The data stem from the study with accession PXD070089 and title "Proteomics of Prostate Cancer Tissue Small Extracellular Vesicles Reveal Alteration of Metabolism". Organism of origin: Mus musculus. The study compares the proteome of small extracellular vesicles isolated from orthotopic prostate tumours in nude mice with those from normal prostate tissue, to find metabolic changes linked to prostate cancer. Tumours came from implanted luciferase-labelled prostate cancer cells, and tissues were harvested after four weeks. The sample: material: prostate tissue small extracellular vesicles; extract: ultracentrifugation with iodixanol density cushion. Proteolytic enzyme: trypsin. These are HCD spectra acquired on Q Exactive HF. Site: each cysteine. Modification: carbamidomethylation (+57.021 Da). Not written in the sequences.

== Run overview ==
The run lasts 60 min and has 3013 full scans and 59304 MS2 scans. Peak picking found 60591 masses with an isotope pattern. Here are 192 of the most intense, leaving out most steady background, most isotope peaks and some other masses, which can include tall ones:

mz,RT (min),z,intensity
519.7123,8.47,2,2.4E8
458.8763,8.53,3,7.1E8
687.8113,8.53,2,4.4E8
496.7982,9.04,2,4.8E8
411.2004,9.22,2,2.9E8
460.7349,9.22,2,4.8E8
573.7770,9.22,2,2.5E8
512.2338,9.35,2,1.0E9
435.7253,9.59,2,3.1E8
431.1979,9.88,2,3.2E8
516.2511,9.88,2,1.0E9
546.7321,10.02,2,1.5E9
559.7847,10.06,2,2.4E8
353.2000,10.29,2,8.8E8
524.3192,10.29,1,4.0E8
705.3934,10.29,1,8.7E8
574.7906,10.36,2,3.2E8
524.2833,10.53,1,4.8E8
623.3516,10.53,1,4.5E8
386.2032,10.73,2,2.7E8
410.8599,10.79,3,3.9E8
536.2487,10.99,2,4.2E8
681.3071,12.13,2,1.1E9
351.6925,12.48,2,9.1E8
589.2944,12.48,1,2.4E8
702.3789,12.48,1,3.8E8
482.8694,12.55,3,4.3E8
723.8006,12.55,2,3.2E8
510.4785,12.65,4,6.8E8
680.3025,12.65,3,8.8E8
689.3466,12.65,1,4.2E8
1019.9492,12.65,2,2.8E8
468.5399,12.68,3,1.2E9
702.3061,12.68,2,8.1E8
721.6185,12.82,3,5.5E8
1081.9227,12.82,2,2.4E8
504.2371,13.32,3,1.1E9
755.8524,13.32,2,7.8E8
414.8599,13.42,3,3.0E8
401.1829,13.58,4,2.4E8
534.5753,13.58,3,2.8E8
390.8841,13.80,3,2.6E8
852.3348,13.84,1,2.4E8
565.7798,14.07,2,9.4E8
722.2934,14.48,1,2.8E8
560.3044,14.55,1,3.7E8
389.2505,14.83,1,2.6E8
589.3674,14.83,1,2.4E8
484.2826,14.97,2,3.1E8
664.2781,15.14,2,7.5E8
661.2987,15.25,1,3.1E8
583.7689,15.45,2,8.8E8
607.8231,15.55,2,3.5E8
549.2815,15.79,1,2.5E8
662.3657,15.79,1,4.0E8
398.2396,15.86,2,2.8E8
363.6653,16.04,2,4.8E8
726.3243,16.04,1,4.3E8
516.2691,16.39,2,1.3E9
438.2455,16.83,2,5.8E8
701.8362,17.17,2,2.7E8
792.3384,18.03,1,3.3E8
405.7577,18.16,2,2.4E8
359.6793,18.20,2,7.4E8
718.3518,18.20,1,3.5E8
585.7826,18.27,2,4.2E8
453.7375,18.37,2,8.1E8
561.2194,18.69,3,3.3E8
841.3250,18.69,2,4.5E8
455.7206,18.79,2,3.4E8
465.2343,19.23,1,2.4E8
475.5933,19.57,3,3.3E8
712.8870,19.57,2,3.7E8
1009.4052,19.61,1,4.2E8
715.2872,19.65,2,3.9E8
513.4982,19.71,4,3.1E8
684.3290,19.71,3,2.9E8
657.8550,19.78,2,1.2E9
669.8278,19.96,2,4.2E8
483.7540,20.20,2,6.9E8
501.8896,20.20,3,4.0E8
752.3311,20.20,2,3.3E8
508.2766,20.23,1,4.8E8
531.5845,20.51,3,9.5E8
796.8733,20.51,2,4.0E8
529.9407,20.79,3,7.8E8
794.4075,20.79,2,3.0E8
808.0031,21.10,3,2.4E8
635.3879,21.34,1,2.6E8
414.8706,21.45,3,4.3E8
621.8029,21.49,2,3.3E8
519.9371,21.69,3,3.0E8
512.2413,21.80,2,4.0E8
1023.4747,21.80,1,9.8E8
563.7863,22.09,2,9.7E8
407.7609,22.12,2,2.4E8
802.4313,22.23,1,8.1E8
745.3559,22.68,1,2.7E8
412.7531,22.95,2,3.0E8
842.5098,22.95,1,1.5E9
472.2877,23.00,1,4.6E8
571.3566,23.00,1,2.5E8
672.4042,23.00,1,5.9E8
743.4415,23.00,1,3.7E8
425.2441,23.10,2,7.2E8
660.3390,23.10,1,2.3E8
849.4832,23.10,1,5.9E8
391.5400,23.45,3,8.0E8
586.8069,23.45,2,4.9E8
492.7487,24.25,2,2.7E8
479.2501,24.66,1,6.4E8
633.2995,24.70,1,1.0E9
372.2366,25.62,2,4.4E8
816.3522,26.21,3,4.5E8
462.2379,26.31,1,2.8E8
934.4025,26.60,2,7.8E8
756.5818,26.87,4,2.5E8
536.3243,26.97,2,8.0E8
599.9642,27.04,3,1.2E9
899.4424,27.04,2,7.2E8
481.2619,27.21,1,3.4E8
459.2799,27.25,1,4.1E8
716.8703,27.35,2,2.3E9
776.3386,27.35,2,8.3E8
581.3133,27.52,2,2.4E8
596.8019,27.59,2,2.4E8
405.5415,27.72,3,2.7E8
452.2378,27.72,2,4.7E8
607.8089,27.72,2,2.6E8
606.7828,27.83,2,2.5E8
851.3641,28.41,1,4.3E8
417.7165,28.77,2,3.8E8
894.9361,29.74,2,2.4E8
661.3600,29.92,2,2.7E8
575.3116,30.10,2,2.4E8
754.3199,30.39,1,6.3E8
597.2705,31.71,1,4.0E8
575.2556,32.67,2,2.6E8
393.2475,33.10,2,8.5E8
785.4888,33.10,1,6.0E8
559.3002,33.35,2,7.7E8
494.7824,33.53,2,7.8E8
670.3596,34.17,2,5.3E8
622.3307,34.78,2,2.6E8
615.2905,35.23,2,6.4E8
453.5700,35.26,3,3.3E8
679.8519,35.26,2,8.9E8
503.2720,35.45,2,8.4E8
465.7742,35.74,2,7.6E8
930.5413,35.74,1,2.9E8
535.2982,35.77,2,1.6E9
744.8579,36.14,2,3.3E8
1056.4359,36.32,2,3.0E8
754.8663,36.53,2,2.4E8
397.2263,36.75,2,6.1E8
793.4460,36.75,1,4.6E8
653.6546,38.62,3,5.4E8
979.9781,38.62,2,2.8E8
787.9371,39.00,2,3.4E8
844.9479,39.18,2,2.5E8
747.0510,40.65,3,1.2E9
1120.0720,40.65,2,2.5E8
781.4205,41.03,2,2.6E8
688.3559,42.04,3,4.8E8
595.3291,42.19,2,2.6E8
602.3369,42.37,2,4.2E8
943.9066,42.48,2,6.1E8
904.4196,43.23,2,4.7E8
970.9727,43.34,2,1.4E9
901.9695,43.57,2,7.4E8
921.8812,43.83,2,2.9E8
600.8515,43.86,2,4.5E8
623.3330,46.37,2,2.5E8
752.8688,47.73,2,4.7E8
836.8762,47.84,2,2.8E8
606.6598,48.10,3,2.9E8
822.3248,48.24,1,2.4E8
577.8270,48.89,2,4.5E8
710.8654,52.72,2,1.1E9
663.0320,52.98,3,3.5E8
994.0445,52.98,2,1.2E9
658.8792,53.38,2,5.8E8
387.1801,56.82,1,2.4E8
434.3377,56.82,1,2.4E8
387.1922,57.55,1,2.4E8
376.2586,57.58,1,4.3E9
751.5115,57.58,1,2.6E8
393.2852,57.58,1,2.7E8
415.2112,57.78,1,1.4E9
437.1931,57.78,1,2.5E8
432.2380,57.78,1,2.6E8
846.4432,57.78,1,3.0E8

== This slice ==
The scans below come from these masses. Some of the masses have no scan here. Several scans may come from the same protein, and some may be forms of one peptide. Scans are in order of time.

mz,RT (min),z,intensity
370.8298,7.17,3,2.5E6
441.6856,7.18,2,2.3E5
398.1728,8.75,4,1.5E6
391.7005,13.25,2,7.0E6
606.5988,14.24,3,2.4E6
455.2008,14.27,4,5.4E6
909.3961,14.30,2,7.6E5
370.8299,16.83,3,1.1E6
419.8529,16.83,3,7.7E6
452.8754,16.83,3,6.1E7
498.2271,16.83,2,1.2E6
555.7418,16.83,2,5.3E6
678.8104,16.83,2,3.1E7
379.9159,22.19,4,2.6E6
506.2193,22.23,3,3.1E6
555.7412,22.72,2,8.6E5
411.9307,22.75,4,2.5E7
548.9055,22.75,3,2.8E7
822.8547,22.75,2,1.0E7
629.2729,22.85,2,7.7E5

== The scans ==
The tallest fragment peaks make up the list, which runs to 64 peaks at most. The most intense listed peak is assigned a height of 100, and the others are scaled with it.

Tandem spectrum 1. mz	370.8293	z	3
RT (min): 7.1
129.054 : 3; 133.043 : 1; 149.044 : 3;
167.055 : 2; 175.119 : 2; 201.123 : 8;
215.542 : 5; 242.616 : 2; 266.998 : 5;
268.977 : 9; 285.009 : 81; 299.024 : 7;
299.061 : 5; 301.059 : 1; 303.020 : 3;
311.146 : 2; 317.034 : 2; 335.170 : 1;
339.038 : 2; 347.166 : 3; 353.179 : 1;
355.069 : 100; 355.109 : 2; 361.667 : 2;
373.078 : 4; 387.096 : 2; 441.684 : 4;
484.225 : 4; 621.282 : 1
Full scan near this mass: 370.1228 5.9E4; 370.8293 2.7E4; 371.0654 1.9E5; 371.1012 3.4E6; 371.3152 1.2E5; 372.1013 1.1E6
Ranking: {"DLCTHHGDR": "90%"}
Protein: Mucin-2 (Fcgbpl1, E9PVG8)
Assigned peaks: 201.12 -> a(2), 484.23 -> y(4), 441.68 -> y(7)++, 347.17 -> y(3), 175.12 -> y(1), 311.15 -> y(5)++, 242.62 -> y(4)++, 361.67 -> y(6)++, 133.04 -> imm C(cam), 621.28 -> y(5)

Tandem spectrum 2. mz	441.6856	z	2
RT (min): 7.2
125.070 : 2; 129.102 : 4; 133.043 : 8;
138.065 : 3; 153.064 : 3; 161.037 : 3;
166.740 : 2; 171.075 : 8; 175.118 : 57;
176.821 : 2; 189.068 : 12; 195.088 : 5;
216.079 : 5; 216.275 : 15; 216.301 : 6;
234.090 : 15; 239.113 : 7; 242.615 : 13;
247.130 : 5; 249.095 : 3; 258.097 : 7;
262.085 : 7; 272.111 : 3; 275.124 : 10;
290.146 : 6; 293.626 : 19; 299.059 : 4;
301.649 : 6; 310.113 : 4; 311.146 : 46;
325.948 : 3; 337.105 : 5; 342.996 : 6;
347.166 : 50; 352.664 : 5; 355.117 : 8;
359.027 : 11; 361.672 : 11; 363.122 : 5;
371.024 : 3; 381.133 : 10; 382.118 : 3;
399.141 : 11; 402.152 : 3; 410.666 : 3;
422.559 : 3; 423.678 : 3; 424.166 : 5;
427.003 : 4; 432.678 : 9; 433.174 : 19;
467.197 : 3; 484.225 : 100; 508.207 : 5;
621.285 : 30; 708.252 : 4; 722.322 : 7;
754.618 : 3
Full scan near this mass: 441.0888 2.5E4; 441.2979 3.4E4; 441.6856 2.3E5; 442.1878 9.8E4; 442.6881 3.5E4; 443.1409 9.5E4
Relative to scan 1, the neutral mass is about 228.11 Da lighter. Recurring here: that scan's y(1), y(3), y(4), y(4)++, y(5), y(5)++ and y(6)++.
Ranking: {"CTHHGDR": "99%"}
Protein: Mucin-2 (Fcgbpl1, E9PVG8)
Assigned peaks: 484.23 -> y(4), 175.12 -> y(1), 347.17 -> y(3), 311.15 -> y(5)++, 621.29 -> y(5), 433.17 -> precursor-NH3++, 234.09 -> a(2), 242.62 -> y(4)++, 361.67 -> y(6)++, 399.14 -> b(3), 381.13 -> b(3)-H2O, 275.12 -> int HH, 432.68 -> precursor-H2O++, 133.04 -> a(1), 262.09 -> b(2), 239.11 -> int TH, 722.32 -> y(6), 290.15 -> y(2), 247.13 -> int HH-CO, 352.66 -> y(6)-H2O++, 195.09 -> int HG, 310.11 -> int HGD, 708.25 -> b(6), 467.20 -> y(4)-NH3

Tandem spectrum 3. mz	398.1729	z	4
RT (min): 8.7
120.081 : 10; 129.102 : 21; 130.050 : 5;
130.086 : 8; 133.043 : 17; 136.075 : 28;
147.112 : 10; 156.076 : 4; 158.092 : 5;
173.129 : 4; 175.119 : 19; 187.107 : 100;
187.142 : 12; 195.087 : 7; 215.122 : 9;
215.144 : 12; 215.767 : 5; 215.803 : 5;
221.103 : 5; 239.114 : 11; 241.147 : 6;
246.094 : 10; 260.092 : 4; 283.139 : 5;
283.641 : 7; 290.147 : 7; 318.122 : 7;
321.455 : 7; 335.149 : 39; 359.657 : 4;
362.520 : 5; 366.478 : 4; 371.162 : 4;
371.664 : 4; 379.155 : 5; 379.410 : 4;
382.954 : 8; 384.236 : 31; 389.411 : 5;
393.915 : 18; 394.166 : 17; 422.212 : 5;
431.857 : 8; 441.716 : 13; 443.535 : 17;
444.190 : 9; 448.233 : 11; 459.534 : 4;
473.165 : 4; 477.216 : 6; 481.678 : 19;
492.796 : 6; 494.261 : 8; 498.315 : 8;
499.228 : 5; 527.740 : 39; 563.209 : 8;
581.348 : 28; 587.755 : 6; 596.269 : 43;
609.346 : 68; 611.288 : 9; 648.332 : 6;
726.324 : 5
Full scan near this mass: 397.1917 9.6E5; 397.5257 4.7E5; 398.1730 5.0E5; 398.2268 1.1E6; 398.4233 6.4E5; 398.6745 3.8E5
Ranking: {"CTHHGDRDYLCR": "99%"}
Protein: Mucin-2 (Fcgbpl1, E9PVG8)
Assigned peaks: 596.27 -> y(9)++, 335.15 -> y(2), 527.74 -> y(8)++, 136.08 -> imm Y, 175.12 -> y(1), 481.68 -> b(8)-NH3++, 393.92 -> precursor-NH3++++, 133.04 -> a(1), 443.54 -> y(10)+++, 394.17 -> precursor-NH3++++ 13C, 441.72 -> y(6)++, 448.23 -> y(3), 563.21 -> b(9)-NH3++, 318.12 -> y(2)-NH3, 477.22 -> y(11)+++, 587.76 -> y(9)-NH3++, 158.09 -> y(1)-NH3, 499.23 -> y(7)++, 726.32 -> y(5)

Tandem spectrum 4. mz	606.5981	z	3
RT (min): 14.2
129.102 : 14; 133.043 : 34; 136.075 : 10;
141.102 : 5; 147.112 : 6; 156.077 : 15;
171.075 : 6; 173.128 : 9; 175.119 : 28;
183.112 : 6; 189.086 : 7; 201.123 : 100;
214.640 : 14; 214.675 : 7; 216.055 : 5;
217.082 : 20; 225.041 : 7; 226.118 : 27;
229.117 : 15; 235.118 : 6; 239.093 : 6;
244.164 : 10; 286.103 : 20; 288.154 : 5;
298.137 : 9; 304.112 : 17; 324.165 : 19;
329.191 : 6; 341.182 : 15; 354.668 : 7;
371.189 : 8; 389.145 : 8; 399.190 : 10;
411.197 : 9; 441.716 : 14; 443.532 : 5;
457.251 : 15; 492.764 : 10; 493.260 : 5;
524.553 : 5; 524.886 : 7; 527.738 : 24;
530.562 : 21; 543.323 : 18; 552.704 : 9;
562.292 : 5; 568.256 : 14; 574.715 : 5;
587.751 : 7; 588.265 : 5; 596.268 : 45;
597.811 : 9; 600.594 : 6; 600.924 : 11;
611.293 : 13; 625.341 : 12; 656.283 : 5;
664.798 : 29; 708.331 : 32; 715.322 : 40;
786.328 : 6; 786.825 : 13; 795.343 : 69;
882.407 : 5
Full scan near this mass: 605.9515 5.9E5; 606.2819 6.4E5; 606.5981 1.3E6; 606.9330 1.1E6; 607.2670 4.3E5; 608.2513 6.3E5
Against scan 3, the neutral mass is about 228.11 Da heavier. Recurring here: that scan's y(1), y(6)++, y(8)++ and y(9)++.
Ranking: {"DLCTHHGDRDYLCR": "99%"}
Protein: Mucin-2 (Fcgbpl1, E9PVG8)
Assigned peaks: 201.12 -> a(2), 795.34 -> y(12)++, 596.27 -> y(9)++, 715.32 -> y(11)++, 133.04 -> imm C(cam), 664.80 -> y(10)++, 175.12 -> y(1), 527.74 -> y(8)++, 530.56 -> y(12)+++, 229.12 -> b(2), 441.72 -> y(6)++, 568.26 -> y(13)+++, 611.29 -> y(4), 786.83 -> y(12)-NH3++, 600.92 -> precursor-NH3+++, 136.08 -> imm Y, 389.15 -> b(3), 587.75 -> y(9)-NH3++, 600.59 -> precursor-H2O+++, 786.33 -> y(12)-H2O++, 882.41 -> y(6), 656.28 -> y(10)-NH3++

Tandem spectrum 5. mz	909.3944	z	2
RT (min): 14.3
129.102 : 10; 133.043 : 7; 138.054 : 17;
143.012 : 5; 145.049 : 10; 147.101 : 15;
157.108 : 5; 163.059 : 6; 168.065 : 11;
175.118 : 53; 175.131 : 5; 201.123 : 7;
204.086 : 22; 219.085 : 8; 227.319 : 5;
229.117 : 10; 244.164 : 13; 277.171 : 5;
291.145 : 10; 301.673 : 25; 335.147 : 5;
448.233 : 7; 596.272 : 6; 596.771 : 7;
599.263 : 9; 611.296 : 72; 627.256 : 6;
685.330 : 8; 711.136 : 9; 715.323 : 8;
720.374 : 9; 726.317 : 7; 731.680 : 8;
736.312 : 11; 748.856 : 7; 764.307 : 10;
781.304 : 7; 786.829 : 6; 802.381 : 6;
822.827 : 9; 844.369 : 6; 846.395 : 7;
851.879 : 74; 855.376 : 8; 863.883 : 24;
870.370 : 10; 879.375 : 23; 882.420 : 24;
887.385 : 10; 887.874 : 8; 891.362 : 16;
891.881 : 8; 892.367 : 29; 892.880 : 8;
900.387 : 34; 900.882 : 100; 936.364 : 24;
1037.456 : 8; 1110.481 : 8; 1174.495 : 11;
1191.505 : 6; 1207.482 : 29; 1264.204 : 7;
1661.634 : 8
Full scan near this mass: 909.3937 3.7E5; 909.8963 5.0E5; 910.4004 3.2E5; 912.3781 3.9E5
The same neutral mass as scan 4, at another charge and at about the same time. The peaks in common include scan 4's b(2), y(1), y(4), y(6), y(9)++ and y(11)++.
Ranking: {"DLCTHHGDRDYLCR": "99%"}
Protein: Mucin-2 (Fcgbpl1, E9PVG8)
Assigned peaks: 900.88 -> precursor-NH3++, 851.88 -> y(13)++, 611.30 -> y(4), 175.12 -> y(1), 900.39 -> precursor-H2O++, 1207.48 -> b(10), 936.36 -> b(8), 882.42 -> y(6), 736.31 -> a(6), 1174.50 -> y(9)-NH3, 229.12 -> b(2), 764.31 -> b(6), 599.26 -> a(5), 715.32 -> y(11)++, 1037.46 -> y(8)-NH3, 133.04 -> imm C(cam), 201.12 -> a(2), 596.77 -> y(9)++ 13C, 726.32 -> y(5), 448.23 -> y(3), 786.83 -> y(12)-NH3++, 596.27 -> y(9)++, 627.26 -> b(5), 157.11 -> y(1)-H2O, 335.15 -> y(2)

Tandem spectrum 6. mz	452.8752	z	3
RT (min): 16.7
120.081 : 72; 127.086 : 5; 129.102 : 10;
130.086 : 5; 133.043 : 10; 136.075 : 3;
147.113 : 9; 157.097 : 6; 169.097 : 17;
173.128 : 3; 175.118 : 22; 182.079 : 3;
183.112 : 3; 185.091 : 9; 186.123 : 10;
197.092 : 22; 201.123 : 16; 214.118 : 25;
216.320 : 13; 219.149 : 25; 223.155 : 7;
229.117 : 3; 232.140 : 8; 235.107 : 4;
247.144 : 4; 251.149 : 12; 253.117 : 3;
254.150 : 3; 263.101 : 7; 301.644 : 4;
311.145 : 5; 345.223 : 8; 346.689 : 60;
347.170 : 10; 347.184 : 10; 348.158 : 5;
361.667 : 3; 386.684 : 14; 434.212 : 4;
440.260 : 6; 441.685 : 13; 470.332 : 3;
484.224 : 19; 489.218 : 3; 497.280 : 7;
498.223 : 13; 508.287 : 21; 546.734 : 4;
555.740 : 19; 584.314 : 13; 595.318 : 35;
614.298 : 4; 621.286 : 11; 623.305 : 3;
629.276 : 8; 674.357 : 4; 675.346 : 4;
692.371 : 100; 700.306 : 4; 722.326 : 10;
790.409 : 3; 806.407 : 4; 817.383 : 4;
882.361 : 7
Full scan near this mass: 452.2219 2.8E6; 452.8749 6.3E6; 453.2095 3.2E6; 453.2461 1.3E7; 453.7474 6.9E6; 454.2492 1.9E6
Relative to scan 1, this peptide measures about 246.14 Da heavier. The peaks in common include that scan's y(1), y(3), y(4), y(5), y(5)++, y(6)++ and y(7)++.
Ranking: {"VFDLCTHHGDR": "99%"}
Protein: Mucin-2 (Fcgbpl1, E9PVG8)
Assigned peaks: 120.08 -> imm F, 219.15 -> a(2), 175.12 -> y(1), 484.22 -> y(4), 555.74 -> y(9)++, 498.22 -> y(8)++, 441.69 -> y(7)++, 621.29 -> y(5), 347.17 -> y(3), 722.33 -> y(6), 133.04 -> imm C(cam), 629.28 -> y(10)++, 882.36 -> y(7), 311.15 -> y(5)++, 546.73 -> y(9)-H2O++, 247.14 -> b(2), 361.67 -> y(6)++, 489.22 -> y(8)-H2O++

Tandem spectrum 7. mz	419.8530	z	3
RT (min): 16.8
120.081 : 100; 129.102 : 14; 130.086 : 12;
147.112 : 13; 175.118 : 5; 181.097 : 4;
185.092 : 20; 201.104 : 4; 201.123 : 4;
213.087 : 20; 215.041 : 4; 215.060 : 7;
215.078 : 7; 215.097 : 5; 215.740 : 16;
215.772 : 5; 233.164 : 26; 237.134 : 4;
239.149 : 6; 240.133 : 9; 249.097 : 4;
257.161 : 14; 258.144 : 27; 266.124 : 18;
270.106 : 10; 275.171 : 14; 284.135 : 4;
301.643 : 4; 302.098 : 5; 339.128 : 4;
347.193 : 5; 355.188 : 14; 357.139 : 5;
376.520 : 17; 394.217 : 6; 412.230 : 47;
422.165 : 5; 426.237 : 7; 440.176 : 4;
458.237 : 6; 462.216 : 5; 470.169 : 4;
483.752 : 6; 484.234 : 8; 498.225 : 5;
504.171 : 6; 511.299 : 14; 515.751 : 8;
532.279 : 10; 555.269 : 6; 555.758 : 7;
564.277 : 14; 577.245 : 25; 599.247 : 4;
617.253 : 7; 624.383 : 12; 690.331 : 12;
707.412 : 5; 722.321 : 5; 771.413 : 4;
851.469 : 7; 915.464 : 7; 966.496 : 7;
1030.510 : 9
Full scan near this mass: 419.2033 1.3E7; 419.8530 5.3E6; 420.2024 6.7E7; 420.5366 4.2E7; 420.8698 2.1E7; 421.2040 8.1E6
Ranking: {"FDLCTHHGDR": "40%", "something unlisted": "60%"}
Protein: Mucin-2 (Fcgbpl1, E9PVG8), if the peptide is right
Assigned peaks: 120.08 -> imm F, 484.23 -> y(4), 175.12 -> y(1), 722.32 -> y(6), 498.23 -> y(8)++

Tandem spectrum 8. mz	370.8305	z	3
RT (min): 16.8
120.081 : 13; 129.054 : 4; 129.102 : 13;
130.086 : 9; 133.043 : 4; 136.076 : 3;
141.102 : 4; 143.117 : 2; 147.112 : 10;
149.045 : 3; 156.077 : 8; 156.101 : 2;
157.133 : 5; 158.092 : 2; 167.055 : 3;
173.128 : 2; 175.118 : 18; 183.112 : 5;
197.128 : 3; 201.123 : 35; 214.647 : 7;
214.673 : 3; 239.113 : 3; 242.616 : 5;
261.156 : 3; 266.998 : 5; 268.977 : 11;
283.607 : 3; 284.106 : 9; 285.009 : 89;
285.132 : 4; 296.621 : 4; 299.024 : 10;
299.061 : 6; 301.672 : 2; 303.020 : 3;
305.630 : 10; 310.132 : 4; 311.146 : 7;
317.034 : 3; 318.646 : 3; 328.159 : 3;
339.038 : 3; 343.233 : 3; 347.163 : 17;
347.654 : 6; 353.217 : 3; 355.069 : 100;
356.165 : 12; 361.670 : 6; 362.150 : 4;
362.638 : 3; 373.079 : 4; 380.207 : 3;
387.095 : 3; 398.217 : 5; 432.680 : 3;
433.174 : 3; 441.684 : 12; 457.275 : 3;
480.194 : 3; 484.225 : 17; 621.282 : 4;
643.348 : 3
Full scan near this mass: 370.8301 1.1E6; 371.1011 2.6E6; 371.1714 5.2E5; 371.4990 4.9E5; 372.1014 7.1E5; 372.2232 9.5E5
Same precursor as scan 1, but 10 min later. Recurring here: scan 1's y(1), y(3), y(4), y(4)++, y(5), y(5)++, y(6)++ and y(7)++.
Ranking: {"DLCTHHGDR": "99%"}
Protein: Mucin-2 (Fcgbpl1, E9PVG8)
Assigned peaks: 201.12 -> a(2), 175.12 -> y(1), 484.23 -> y(4), 347.16 -> y(3), 441.68 -> y(7)++, 311.15 -> y(5)++, 361.67 -> y(6)++, 242.62 -> y(4)++, 133.04 -> imm C(cam), 621.28 -> y(5), 433.17 -> y(7)-NH3++, 432.68 -> y(7)-H2O++, 158.09 -> y(1)-NH3

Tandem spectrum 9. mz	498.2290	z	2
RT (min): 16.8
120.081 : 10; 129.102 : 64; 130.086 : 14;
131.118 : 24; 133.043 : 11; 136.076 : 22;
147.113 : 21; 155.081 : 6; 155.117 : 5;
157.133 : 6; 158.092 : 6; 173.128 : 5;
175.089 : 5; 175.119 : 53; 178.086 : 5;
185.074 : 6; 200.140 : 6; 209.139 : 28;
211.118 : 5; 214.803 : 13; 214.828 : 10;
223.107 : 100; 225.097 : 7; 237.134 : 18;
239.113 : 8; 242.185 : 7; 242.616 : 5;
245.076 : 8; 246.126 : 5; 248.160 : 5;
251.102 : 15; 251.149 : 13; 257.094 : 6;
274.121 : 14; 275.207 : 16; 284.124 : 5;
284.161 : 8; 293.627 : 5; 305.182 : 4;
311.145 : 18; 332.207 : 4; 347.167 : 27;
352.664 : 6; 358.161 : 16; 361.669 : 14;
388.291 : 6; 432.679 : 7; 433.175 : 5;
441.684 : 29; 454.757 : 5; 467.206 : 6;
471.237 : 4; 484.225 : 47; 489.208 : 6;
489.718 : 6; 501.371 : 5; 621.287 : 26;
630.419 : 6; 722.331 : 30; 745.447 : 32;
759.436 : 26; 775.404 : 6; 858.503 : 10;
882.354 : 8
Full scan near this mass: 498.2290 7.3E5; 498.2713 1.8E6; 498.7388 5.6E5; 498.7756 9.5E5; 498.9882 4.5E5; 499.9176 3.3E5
Compared with scan 2, this peptide measures about 113.09 Da heavier. Shared peaks include that scan's y(1), y(3), y(4), y(4)++, y(5), y(5)++, y(6) and y(6)++.
Ranking: {"LCTHHGDR": "99%"}
Protein: Mucin-2 (Fcgbpl1, E9PVG8)
Assigned peaks: 175.12 -> y(1), 484.23 -> y(4), 722.33 -> y(6), 441.68 -> y(7)++, 347.17 -> y(3), 621.29 -> y(5), 311.15 -> y(5)++, 361.67 -> y(6)++, 274.12 -> b(2), 133.04 -> imm C(cam), 882.35 -> y(7), 432.68 -> y(7)-H2O++, 158.09 -> y(1)-NH3, 352.66 -> y(6)-H2O++, 242.62 -> y(4)++, 433.18 -> y(7)-NH3++, 246.13 -> a(2)

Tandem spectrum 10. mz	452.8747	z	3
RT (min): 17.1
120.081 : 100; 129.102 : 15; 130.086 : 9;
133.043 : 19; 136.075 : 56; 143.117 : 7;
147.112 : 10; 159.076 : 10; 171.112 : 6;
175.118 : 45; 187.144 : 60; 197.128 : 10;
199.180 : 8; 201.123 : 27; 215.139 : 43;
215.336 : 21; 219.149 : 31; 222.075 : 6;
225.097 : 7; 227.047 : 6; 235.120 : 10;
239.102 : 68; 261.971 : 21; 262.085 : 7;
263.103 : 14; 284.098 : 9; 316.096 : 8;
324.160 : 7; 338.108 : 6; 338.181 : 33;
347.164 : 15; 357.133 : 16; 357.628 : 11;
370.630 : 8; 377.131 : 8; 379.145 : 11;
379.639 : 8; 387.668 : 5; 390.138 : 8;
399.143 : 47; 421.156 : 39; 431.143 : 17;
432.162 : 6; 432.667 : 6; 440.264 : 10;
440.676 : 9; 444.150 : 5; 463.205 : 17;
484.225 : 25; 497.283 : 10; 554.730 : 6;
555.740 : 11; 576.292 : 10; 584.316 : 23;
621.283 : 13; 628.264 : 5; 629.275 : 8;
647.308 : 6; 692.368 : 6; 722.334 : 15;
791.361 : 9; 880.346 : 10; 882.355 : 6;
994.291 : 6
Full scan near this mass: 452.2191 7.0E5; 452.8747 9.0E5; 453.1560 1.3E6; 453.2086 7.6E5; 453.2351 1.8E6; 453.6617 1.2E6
The same precursor as scan 6 and at about the same time. Shared peaks include that scan's y(1), y(3), y(4), y(5), y(6), y(7), y(9)++ and y(10)++.
Ranking: {"VFDLCTHHGDR": "99%"}
Protein: Mucin-2 (Fcgbpl1, E9PVG8)
Assigned peaks: 120.08 -> imm F, 399.14 -> int CTH, 175.12 -> y(1), 219.15 -> a(2), 484.23 -> y(4), 133.04 -> imm C(cam), 722.33 -> y(6), 347.16 -> y(3), 621.28 -> y(5), 555.74 -> y(9)++, 629.28 -> y(10)++, 882.36 -> y(7)

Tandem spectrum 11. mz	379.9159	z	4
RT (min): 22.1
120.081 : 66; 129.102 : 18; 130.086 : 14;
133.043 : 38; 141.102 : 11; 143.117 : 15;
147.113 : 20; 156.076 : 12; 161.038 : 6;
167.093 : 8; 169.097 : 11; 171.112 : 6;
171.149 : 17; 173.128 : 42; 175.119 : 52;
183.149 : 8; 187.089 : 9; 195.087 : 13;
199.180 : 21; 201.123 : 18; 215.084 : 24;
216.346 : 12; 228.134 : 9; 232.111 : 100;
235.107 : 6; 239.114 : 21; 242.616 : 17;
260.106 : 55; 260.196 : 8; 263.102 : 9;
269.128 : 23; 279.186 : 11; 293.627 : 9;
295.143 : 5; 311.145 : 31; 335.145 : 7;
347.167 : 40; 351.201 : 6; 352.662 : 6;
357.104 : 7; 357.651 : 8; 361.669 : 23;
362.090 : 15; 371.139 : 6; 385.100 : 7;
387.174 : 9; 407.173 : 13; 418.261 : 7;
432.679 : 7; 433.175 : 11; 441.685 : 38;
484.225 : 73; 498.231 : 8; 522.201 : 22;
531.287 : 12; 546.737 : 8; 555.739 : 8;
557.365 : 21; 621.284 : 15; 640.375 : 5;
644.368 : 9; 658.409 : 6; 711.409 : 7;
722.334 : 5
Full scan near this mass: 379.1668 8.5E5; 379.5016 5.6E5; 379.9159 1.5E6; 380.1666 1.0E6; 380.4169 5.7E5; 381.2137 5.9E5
Compared with scan 6, the neutral mass is about 160.03 Da heavier. Recurring here: scan 6's y(4), y(5), y(5)++, y(6), y(6)++, y(7)++, y(8)++ and y(9)++. Moved by the same mass: that scan's b(2) to 407.17 (b(3) here).
Ranking: {"CVFDLCTHHGDR": "99%"}
Protein: Mucin-2 (Fcgbpl1, E9PVG8)
Assigned peaks: 232.11 -> a(2), 484.23 -> y(4), 120.08 -> imm F, 260.11 -> b(2), 175.12 -> y(1), 347.17 -> y(3), 133.04 -> a(1), 441.69 -> y(7)++, 311.15 -> y(5)++, 361.67 -> y(6)++, 522.20 -> b(4), 239.11 -> int TH, 242.62 -> y(4)++, 621.28 -> y(5), 407.17 -> b(3), 195.09 -> int HG, 433.18 -> y(7)-NH3++, 263.10 -> int FD, 498.23 -> y(8)++, 546.74 -> y(9)-H2O++, 167.09 -> int HG-CO, 555.74 -> y(9)++, 432.68 -> y(7)-H2O++, 235.11 -> int FD-CO, 352.66 -> y(6)-H2O++, 722.33 -> y(6)

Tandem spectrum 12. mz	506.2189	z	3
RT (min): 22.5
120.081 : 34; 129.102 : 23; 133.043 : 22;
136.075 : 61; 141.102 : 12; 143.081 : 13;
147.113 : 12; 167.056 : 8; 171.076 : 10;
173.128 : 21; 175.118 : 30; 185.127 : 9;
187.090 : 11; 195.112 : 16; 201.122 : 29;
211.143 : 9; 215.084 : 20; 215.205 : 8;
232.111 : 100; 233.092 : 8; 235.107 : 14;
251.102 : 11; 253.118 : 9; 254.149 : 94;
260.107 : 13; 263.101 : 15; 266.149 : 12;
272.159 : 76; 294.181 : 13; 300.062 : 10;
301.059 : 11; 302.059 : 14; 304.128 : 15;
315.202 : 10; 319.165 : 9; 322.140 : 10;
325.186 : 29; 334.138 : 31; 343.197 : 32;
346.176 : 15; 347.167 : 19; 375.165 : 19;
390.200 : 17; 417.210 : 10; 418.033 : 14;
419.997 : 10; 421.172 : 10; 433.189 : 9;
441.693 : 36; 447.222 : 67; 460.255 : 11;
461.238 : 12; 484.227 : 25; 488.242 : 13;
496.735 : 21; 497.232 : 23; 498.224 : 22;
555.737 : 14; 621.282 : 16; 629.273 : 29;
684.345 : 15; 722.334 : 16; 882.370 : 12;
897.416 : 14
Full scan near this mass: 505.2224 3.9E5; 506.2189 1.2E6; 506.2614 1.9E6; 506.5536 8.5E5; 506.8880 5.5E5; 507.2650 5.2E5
Same neutral mass as scan 11, at another charge and at about the same time. Shared peaks include that scan's y(1), y(3), y(4), y(5), y(6), y(7)++, y(8)++ and y(9)++.
Ranking: {"CVFDLCTHHGDR": "99%"}
Protein: Mucin-2 (Fcgbpl1, E9PVG8)
Assigned peaks: 232.11 -> a(2), 441.69 -> y(7)++, 120.08 -> imm F, 175.12 -> y(1), 629.27 -> y(10)++, 484.23 -> y(4), 133.04 -> a(1), 498.22 -> y(8)++, 347.17 -> y(3), 722.33 -> y(6), 621.28 -> y(5), 555.74 -> y(9)++, 260.11 -> b(2), 882.37 -> y(7)

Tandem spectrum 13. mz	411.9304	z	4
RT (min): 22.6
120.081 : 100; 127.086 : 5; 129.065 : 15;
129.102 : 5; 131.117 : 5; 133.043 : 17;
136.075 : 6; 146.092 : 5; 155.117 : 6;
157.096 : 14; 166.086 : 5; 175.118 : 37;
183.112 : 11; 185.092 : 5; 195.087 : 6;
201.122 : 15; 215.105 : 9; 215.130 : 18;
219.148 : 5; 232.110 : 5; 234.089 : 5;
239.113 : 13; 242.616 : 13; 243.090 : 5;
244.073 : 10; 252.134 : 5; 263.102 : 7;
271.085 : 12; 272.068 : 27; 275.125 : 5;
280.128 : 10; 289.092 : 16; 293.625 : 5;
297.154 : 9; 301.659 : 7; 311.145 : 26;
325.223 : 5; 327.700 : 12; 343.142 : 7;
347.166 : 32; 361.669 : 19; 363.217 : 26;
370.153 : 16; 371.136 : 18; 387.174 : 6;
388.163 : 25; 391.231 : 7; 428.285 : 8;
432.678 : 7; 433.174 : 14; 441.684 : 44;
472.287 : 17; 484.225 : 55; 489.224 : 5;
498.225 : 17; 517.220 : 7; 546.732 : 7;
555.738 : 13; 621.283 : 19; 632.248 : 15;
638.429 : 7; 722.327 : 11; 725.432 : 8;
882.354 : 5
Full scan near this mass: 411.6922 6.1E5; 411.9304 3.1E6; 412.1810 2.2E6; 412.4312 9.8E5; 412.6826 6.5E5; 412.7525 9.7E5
Relative to scan 12, this peptide measures about 128.06 Da heavier. Recurring here: scan 12's y(3), y(4), y(5), y(6), y(7), y(7)++, y(8)++ and y(9)++. Moved by the same mass: scan 12's b(2) to 388.16 (b(3) here).
Ranking: {"QCVFDLCTHHGDR": "99%"}
Protein: Mucin-2 (Fcgbpl1, E9PVG8)
Assigned peaks: 120.08 -> imm F, 484.23 -> y(4), 441.68 -> y(7)++, 175.12 -> y(1), 347.17 -> y(3), 272.07 -> b(2)-NH3, 311.15 -> y(5)++, 388.16 -> b(3), 361.67 -> y(6)++, 621.28 -> y(5), 371.14 -> b(3)-NH3, 498.23 -> y(8)++, 133.04 -> imm C(cam), 370.15 -> b(3)-H2O, 289.09 -> b(2), 632.25 -> b(5)-H2O, 433.17 -> y(7)-NH3++, 242.62 -> y(4)++, 239.11 -> int TH, 555.74 -> y(9)++, 271.09 -> b(2)-H2O, 722.33 -> y(6), 263.10 -> int FD, 517.22 -> b(4)-H2O, 432.68 -> y(7)-H2O++, 546.73 -> y(9)-H2O++, 195.09 -> int HG, 275.13 -> int HH, 489.22 -> y(8)-H2O++, 882.35 -> y(7)

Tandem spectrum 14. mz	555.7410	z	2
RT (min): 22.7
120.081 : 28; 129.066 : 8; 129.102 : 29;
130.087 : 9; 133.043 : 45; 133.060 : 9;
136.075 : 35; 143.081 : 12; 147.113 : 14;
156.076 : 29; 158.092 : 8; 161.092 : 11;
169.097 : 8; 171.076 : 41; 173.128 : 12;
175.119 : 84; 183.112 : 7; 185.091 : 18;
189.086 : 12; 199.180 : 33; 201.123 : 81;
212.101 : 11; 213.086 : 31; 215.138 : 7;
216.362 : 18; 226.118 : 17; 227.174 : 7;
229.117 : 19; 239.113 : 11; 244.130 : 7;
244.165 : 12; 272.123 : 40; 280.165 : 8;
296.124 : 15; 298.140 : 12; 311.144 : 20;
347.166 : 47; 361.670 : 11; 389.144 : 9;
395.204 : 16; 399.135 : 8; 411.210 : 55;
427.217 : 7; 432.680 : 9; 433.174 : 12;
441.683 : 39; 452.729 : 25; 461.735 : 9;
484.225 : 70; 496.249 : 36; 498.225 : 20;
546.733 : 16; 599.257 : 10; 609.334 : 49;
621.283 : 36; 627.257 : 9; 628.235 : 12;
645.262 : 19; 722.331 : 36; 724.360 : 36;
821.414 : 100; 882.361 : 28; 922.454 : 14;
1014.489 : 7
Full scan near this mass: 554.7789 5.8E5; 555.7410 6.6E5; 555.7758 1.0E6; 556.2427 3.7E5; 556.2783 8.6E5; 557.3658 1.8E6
Same neutral mass as scan 1, at another charge, but 16 min later. Shared peaks include scan 1's y(1), y(3), y(4), y(5), y(5)++, y(6)++ and y(7)++.
Ranking: {"DLCTHHGDR": "99%"}
Protein: Mucin-2 (Fcgbpl1, E9PVG8)
Assigned peaks: 175.12 -> y(1), 201.12 -> a(2), 484.23 -> y(4), 347.17 -> y(3), 133.04 -> imm C(cam), 441.68 -> y(7)++, 621.28 -> y(5), 722.33 -> y(6), 882.36 -> y(7), 311.14 -> y(5)++, 498.23 -> y(8)++, 229.12 -> b(2), 546.73 -> precursor-H2O++, 433.17 -> y(7)-NH3++, 361.67 -> y(6)++, 599.26 -> a(5), 627.26 -> b(5), 432.68 -> y(7)-H2O++, 389.14 -> b(3), 158.09 -> y(1)-NH3

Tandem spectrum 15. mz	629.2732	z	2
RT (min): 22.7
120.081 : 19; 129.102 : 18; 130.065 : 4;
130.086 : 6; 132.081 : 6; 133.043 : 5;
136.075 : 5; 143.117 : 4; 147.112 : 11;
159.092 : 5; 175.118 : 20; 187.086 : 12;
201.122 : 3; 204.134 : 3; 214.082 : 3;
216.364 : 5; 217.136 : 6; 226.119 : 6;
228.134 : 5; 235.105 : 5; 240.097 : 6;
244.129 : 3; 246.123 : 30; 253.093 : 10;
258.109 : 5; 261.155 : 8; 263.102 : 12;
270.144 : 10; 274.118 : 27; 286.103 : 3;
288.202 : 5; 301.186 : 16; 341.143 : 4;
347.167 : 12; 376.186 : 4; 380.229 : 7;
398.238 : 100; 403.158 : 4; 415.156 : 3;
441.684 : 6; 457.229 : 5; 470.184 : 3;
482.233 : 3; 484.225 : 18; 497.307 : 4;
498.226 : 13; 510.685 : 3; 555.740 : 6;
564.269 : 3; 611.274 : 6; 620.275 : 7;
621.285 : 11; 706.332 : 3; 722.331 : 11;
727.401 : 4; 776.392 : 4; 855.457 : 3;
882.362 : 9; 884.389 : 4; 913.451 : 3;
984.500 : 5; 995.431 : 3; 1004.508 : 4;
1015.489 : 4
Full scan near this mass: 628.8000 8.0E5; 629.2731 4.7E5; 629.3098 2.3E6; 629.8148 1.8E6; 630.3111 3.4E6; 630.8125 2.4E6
Compared with scan 10, the neutral mass is about 99.07 Da lighter. The peaks in common include that scan's y(1), y(3), y(4), y(5), y(6), y(7) and y(9)++.
Ranking: {"FDLCTHHGDR": "99%"}
Protein: Mucin-2 (Fcgbpl1, E9PVG8)
Assigned peaks: 175.12 -> y(1), 120.08 -> imm F, 484.23 -> y(4), 498.23 -> y(8)++, 263.10 -> b(2), 347.17 -> y(3), 722.33 -> y(6), 621.29 -> y(5), 882.36 -> y(7), 441.68 -> y(7)++, 555.74 -> y(9)++, 133.04 -> imm C(cam), 235.11 -> a(2), 376.19 -> b(3)

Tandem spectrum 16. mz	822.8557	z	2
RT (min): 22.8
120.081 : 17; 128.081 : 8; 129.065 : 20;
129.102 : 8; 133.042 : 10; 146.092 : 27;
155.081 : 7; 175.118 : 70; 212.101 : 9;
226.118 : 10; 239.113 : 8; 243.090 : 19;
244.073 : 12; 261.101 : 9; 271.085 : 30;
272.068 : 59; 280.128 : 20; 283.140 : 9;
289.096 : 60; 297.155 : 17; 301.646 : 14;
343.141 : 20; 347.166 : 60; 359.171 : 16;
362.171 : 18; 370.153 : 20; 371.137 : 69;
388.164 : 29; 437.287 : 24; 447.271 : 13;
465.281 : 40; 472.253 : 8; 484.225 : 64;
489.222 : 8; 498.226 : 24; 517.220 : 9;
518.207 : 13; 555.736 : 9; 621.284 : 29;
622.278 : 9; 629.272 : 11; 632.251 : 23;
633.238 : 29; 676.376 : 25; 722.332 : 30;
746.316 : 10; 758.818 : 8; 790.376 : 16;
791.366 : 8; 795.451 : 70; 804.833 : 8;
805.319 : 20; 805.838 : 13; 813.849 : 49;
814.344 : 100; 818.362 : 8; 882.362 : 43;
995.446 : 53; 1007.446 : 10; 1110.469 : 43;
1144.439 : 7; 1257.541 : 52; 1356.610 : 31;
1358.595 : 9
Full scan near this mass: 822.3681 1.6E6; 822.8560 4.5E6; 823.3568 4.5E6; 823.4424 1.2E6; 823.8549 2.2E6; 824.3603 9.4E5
Same neutral mass as scan 13, at another charge and at about the same time. Shared peaks include scan 13's y(1), y(3), y(4), y(5), y(6), y(7), y(8)++ and y(9)++.
Ranking: {"QCVFDLCTHHGDR": "99%"}
Protein: Mucin-2 (Fcgbpl1, E9PVG8)
Assigned peaks: 814.34 -> precursor-NH3++, 175.12 -> y(1), 371.14 -> b(3)-NH3, 484.23 -> y(4), 347.17 -> y(3), 289.10 -> b(2), 272.07 -> b(2)-NH3, 995.45 -> y(8), 1257.54 -> y(10), 813.85 -> precursor-H2O++, 882.36 -> y(7), 1110.47 -> y(9), 1356.61 -> y(11), 722.33 -> y(6), 271.09 -> b(2)-H2O, 621.28 -> y(5), 388.16 -> b(3), 633.24 -> b(5)-NH3, 498.23 -> y(8)++, 632.25 -> b(5)-H2O, 370.15 -> b(3)-H2O, 362.17 -> int VFD, 120.08 -> imm F, 518.21 -> b(4)-NH3, 629.27 -> y(10)++, 133.04 -> imm C(cam), 746.32 -> b(6)-NH3, 261.10 -> a(2), 555.74 -> y(9)++, 517.22 -> b(4)-H2O, 489.22 -> y(8)-H2O++, 239.11 -> int TH, 758.82 -> y(12)++

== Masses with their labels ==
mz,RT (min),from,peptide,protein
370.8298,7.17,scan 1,DLCTHHGDR,Fcgbpl1
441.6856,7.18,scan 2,CTHHGDR,Fcgbpl1
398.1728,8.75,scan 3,CTHHGDRDYLCR,Fcgbpl1
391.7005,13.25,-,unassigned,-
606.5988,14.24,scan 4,DLCTHHGDRDYLCR,Fcgbpl1
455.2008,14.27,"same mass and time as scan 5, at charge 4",DLCTHHGDRDYLCR,Fcgbpl1
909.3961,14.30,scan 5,DLCTHHGDRDYLCR,Fcgbpl1
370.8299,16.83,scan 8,DLCTHHGDR,Fcgbpl1
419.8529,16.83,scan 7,FDLCTHHGDR (only a guess),"Fcgbpl1, if the peptide is right"
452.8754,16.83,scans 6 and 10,VFDLCTHHGDR,Fcgbpl1
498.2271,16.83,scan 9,LCTHHGDR,Fcgbpl1
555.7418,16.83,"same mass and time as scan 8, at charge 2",DLCTHHGDR,Fcgbpl1
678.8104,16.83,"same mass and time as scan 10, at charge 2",VFDLCTHHGDR,Fcgbpl1
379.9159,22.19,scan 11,CVFDLCTHHGDR,Fcgbpl1
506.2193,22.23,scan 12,CVFDLCTHHGDR,Fcgbpl1
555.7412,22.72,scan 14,DLCTHHGDR,Fcgbpl1
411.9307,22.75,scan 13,QCVFDLCTHHGDR,Fcgbpl1
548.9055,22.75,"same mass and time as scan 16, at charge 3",QCVFDLCTHHGDR,Fcgbpl1
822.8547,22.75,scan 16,QCVFDLCTHHGDR,Fcgbpl1
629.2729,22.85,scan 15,FDLCTHHGDR,Fcgbpl1

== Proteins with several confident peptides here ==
- Scans 1, 2, 3, 4, 5, 6, 8, 9, 10, 11, 12, 13, 14, 15 and 16: 9 peptides of Mucin-2 (Fcgbpl1, E9PVG8). These scans cover residues 2251-2268 of its 2581 residues. Scan 7 may belong here too.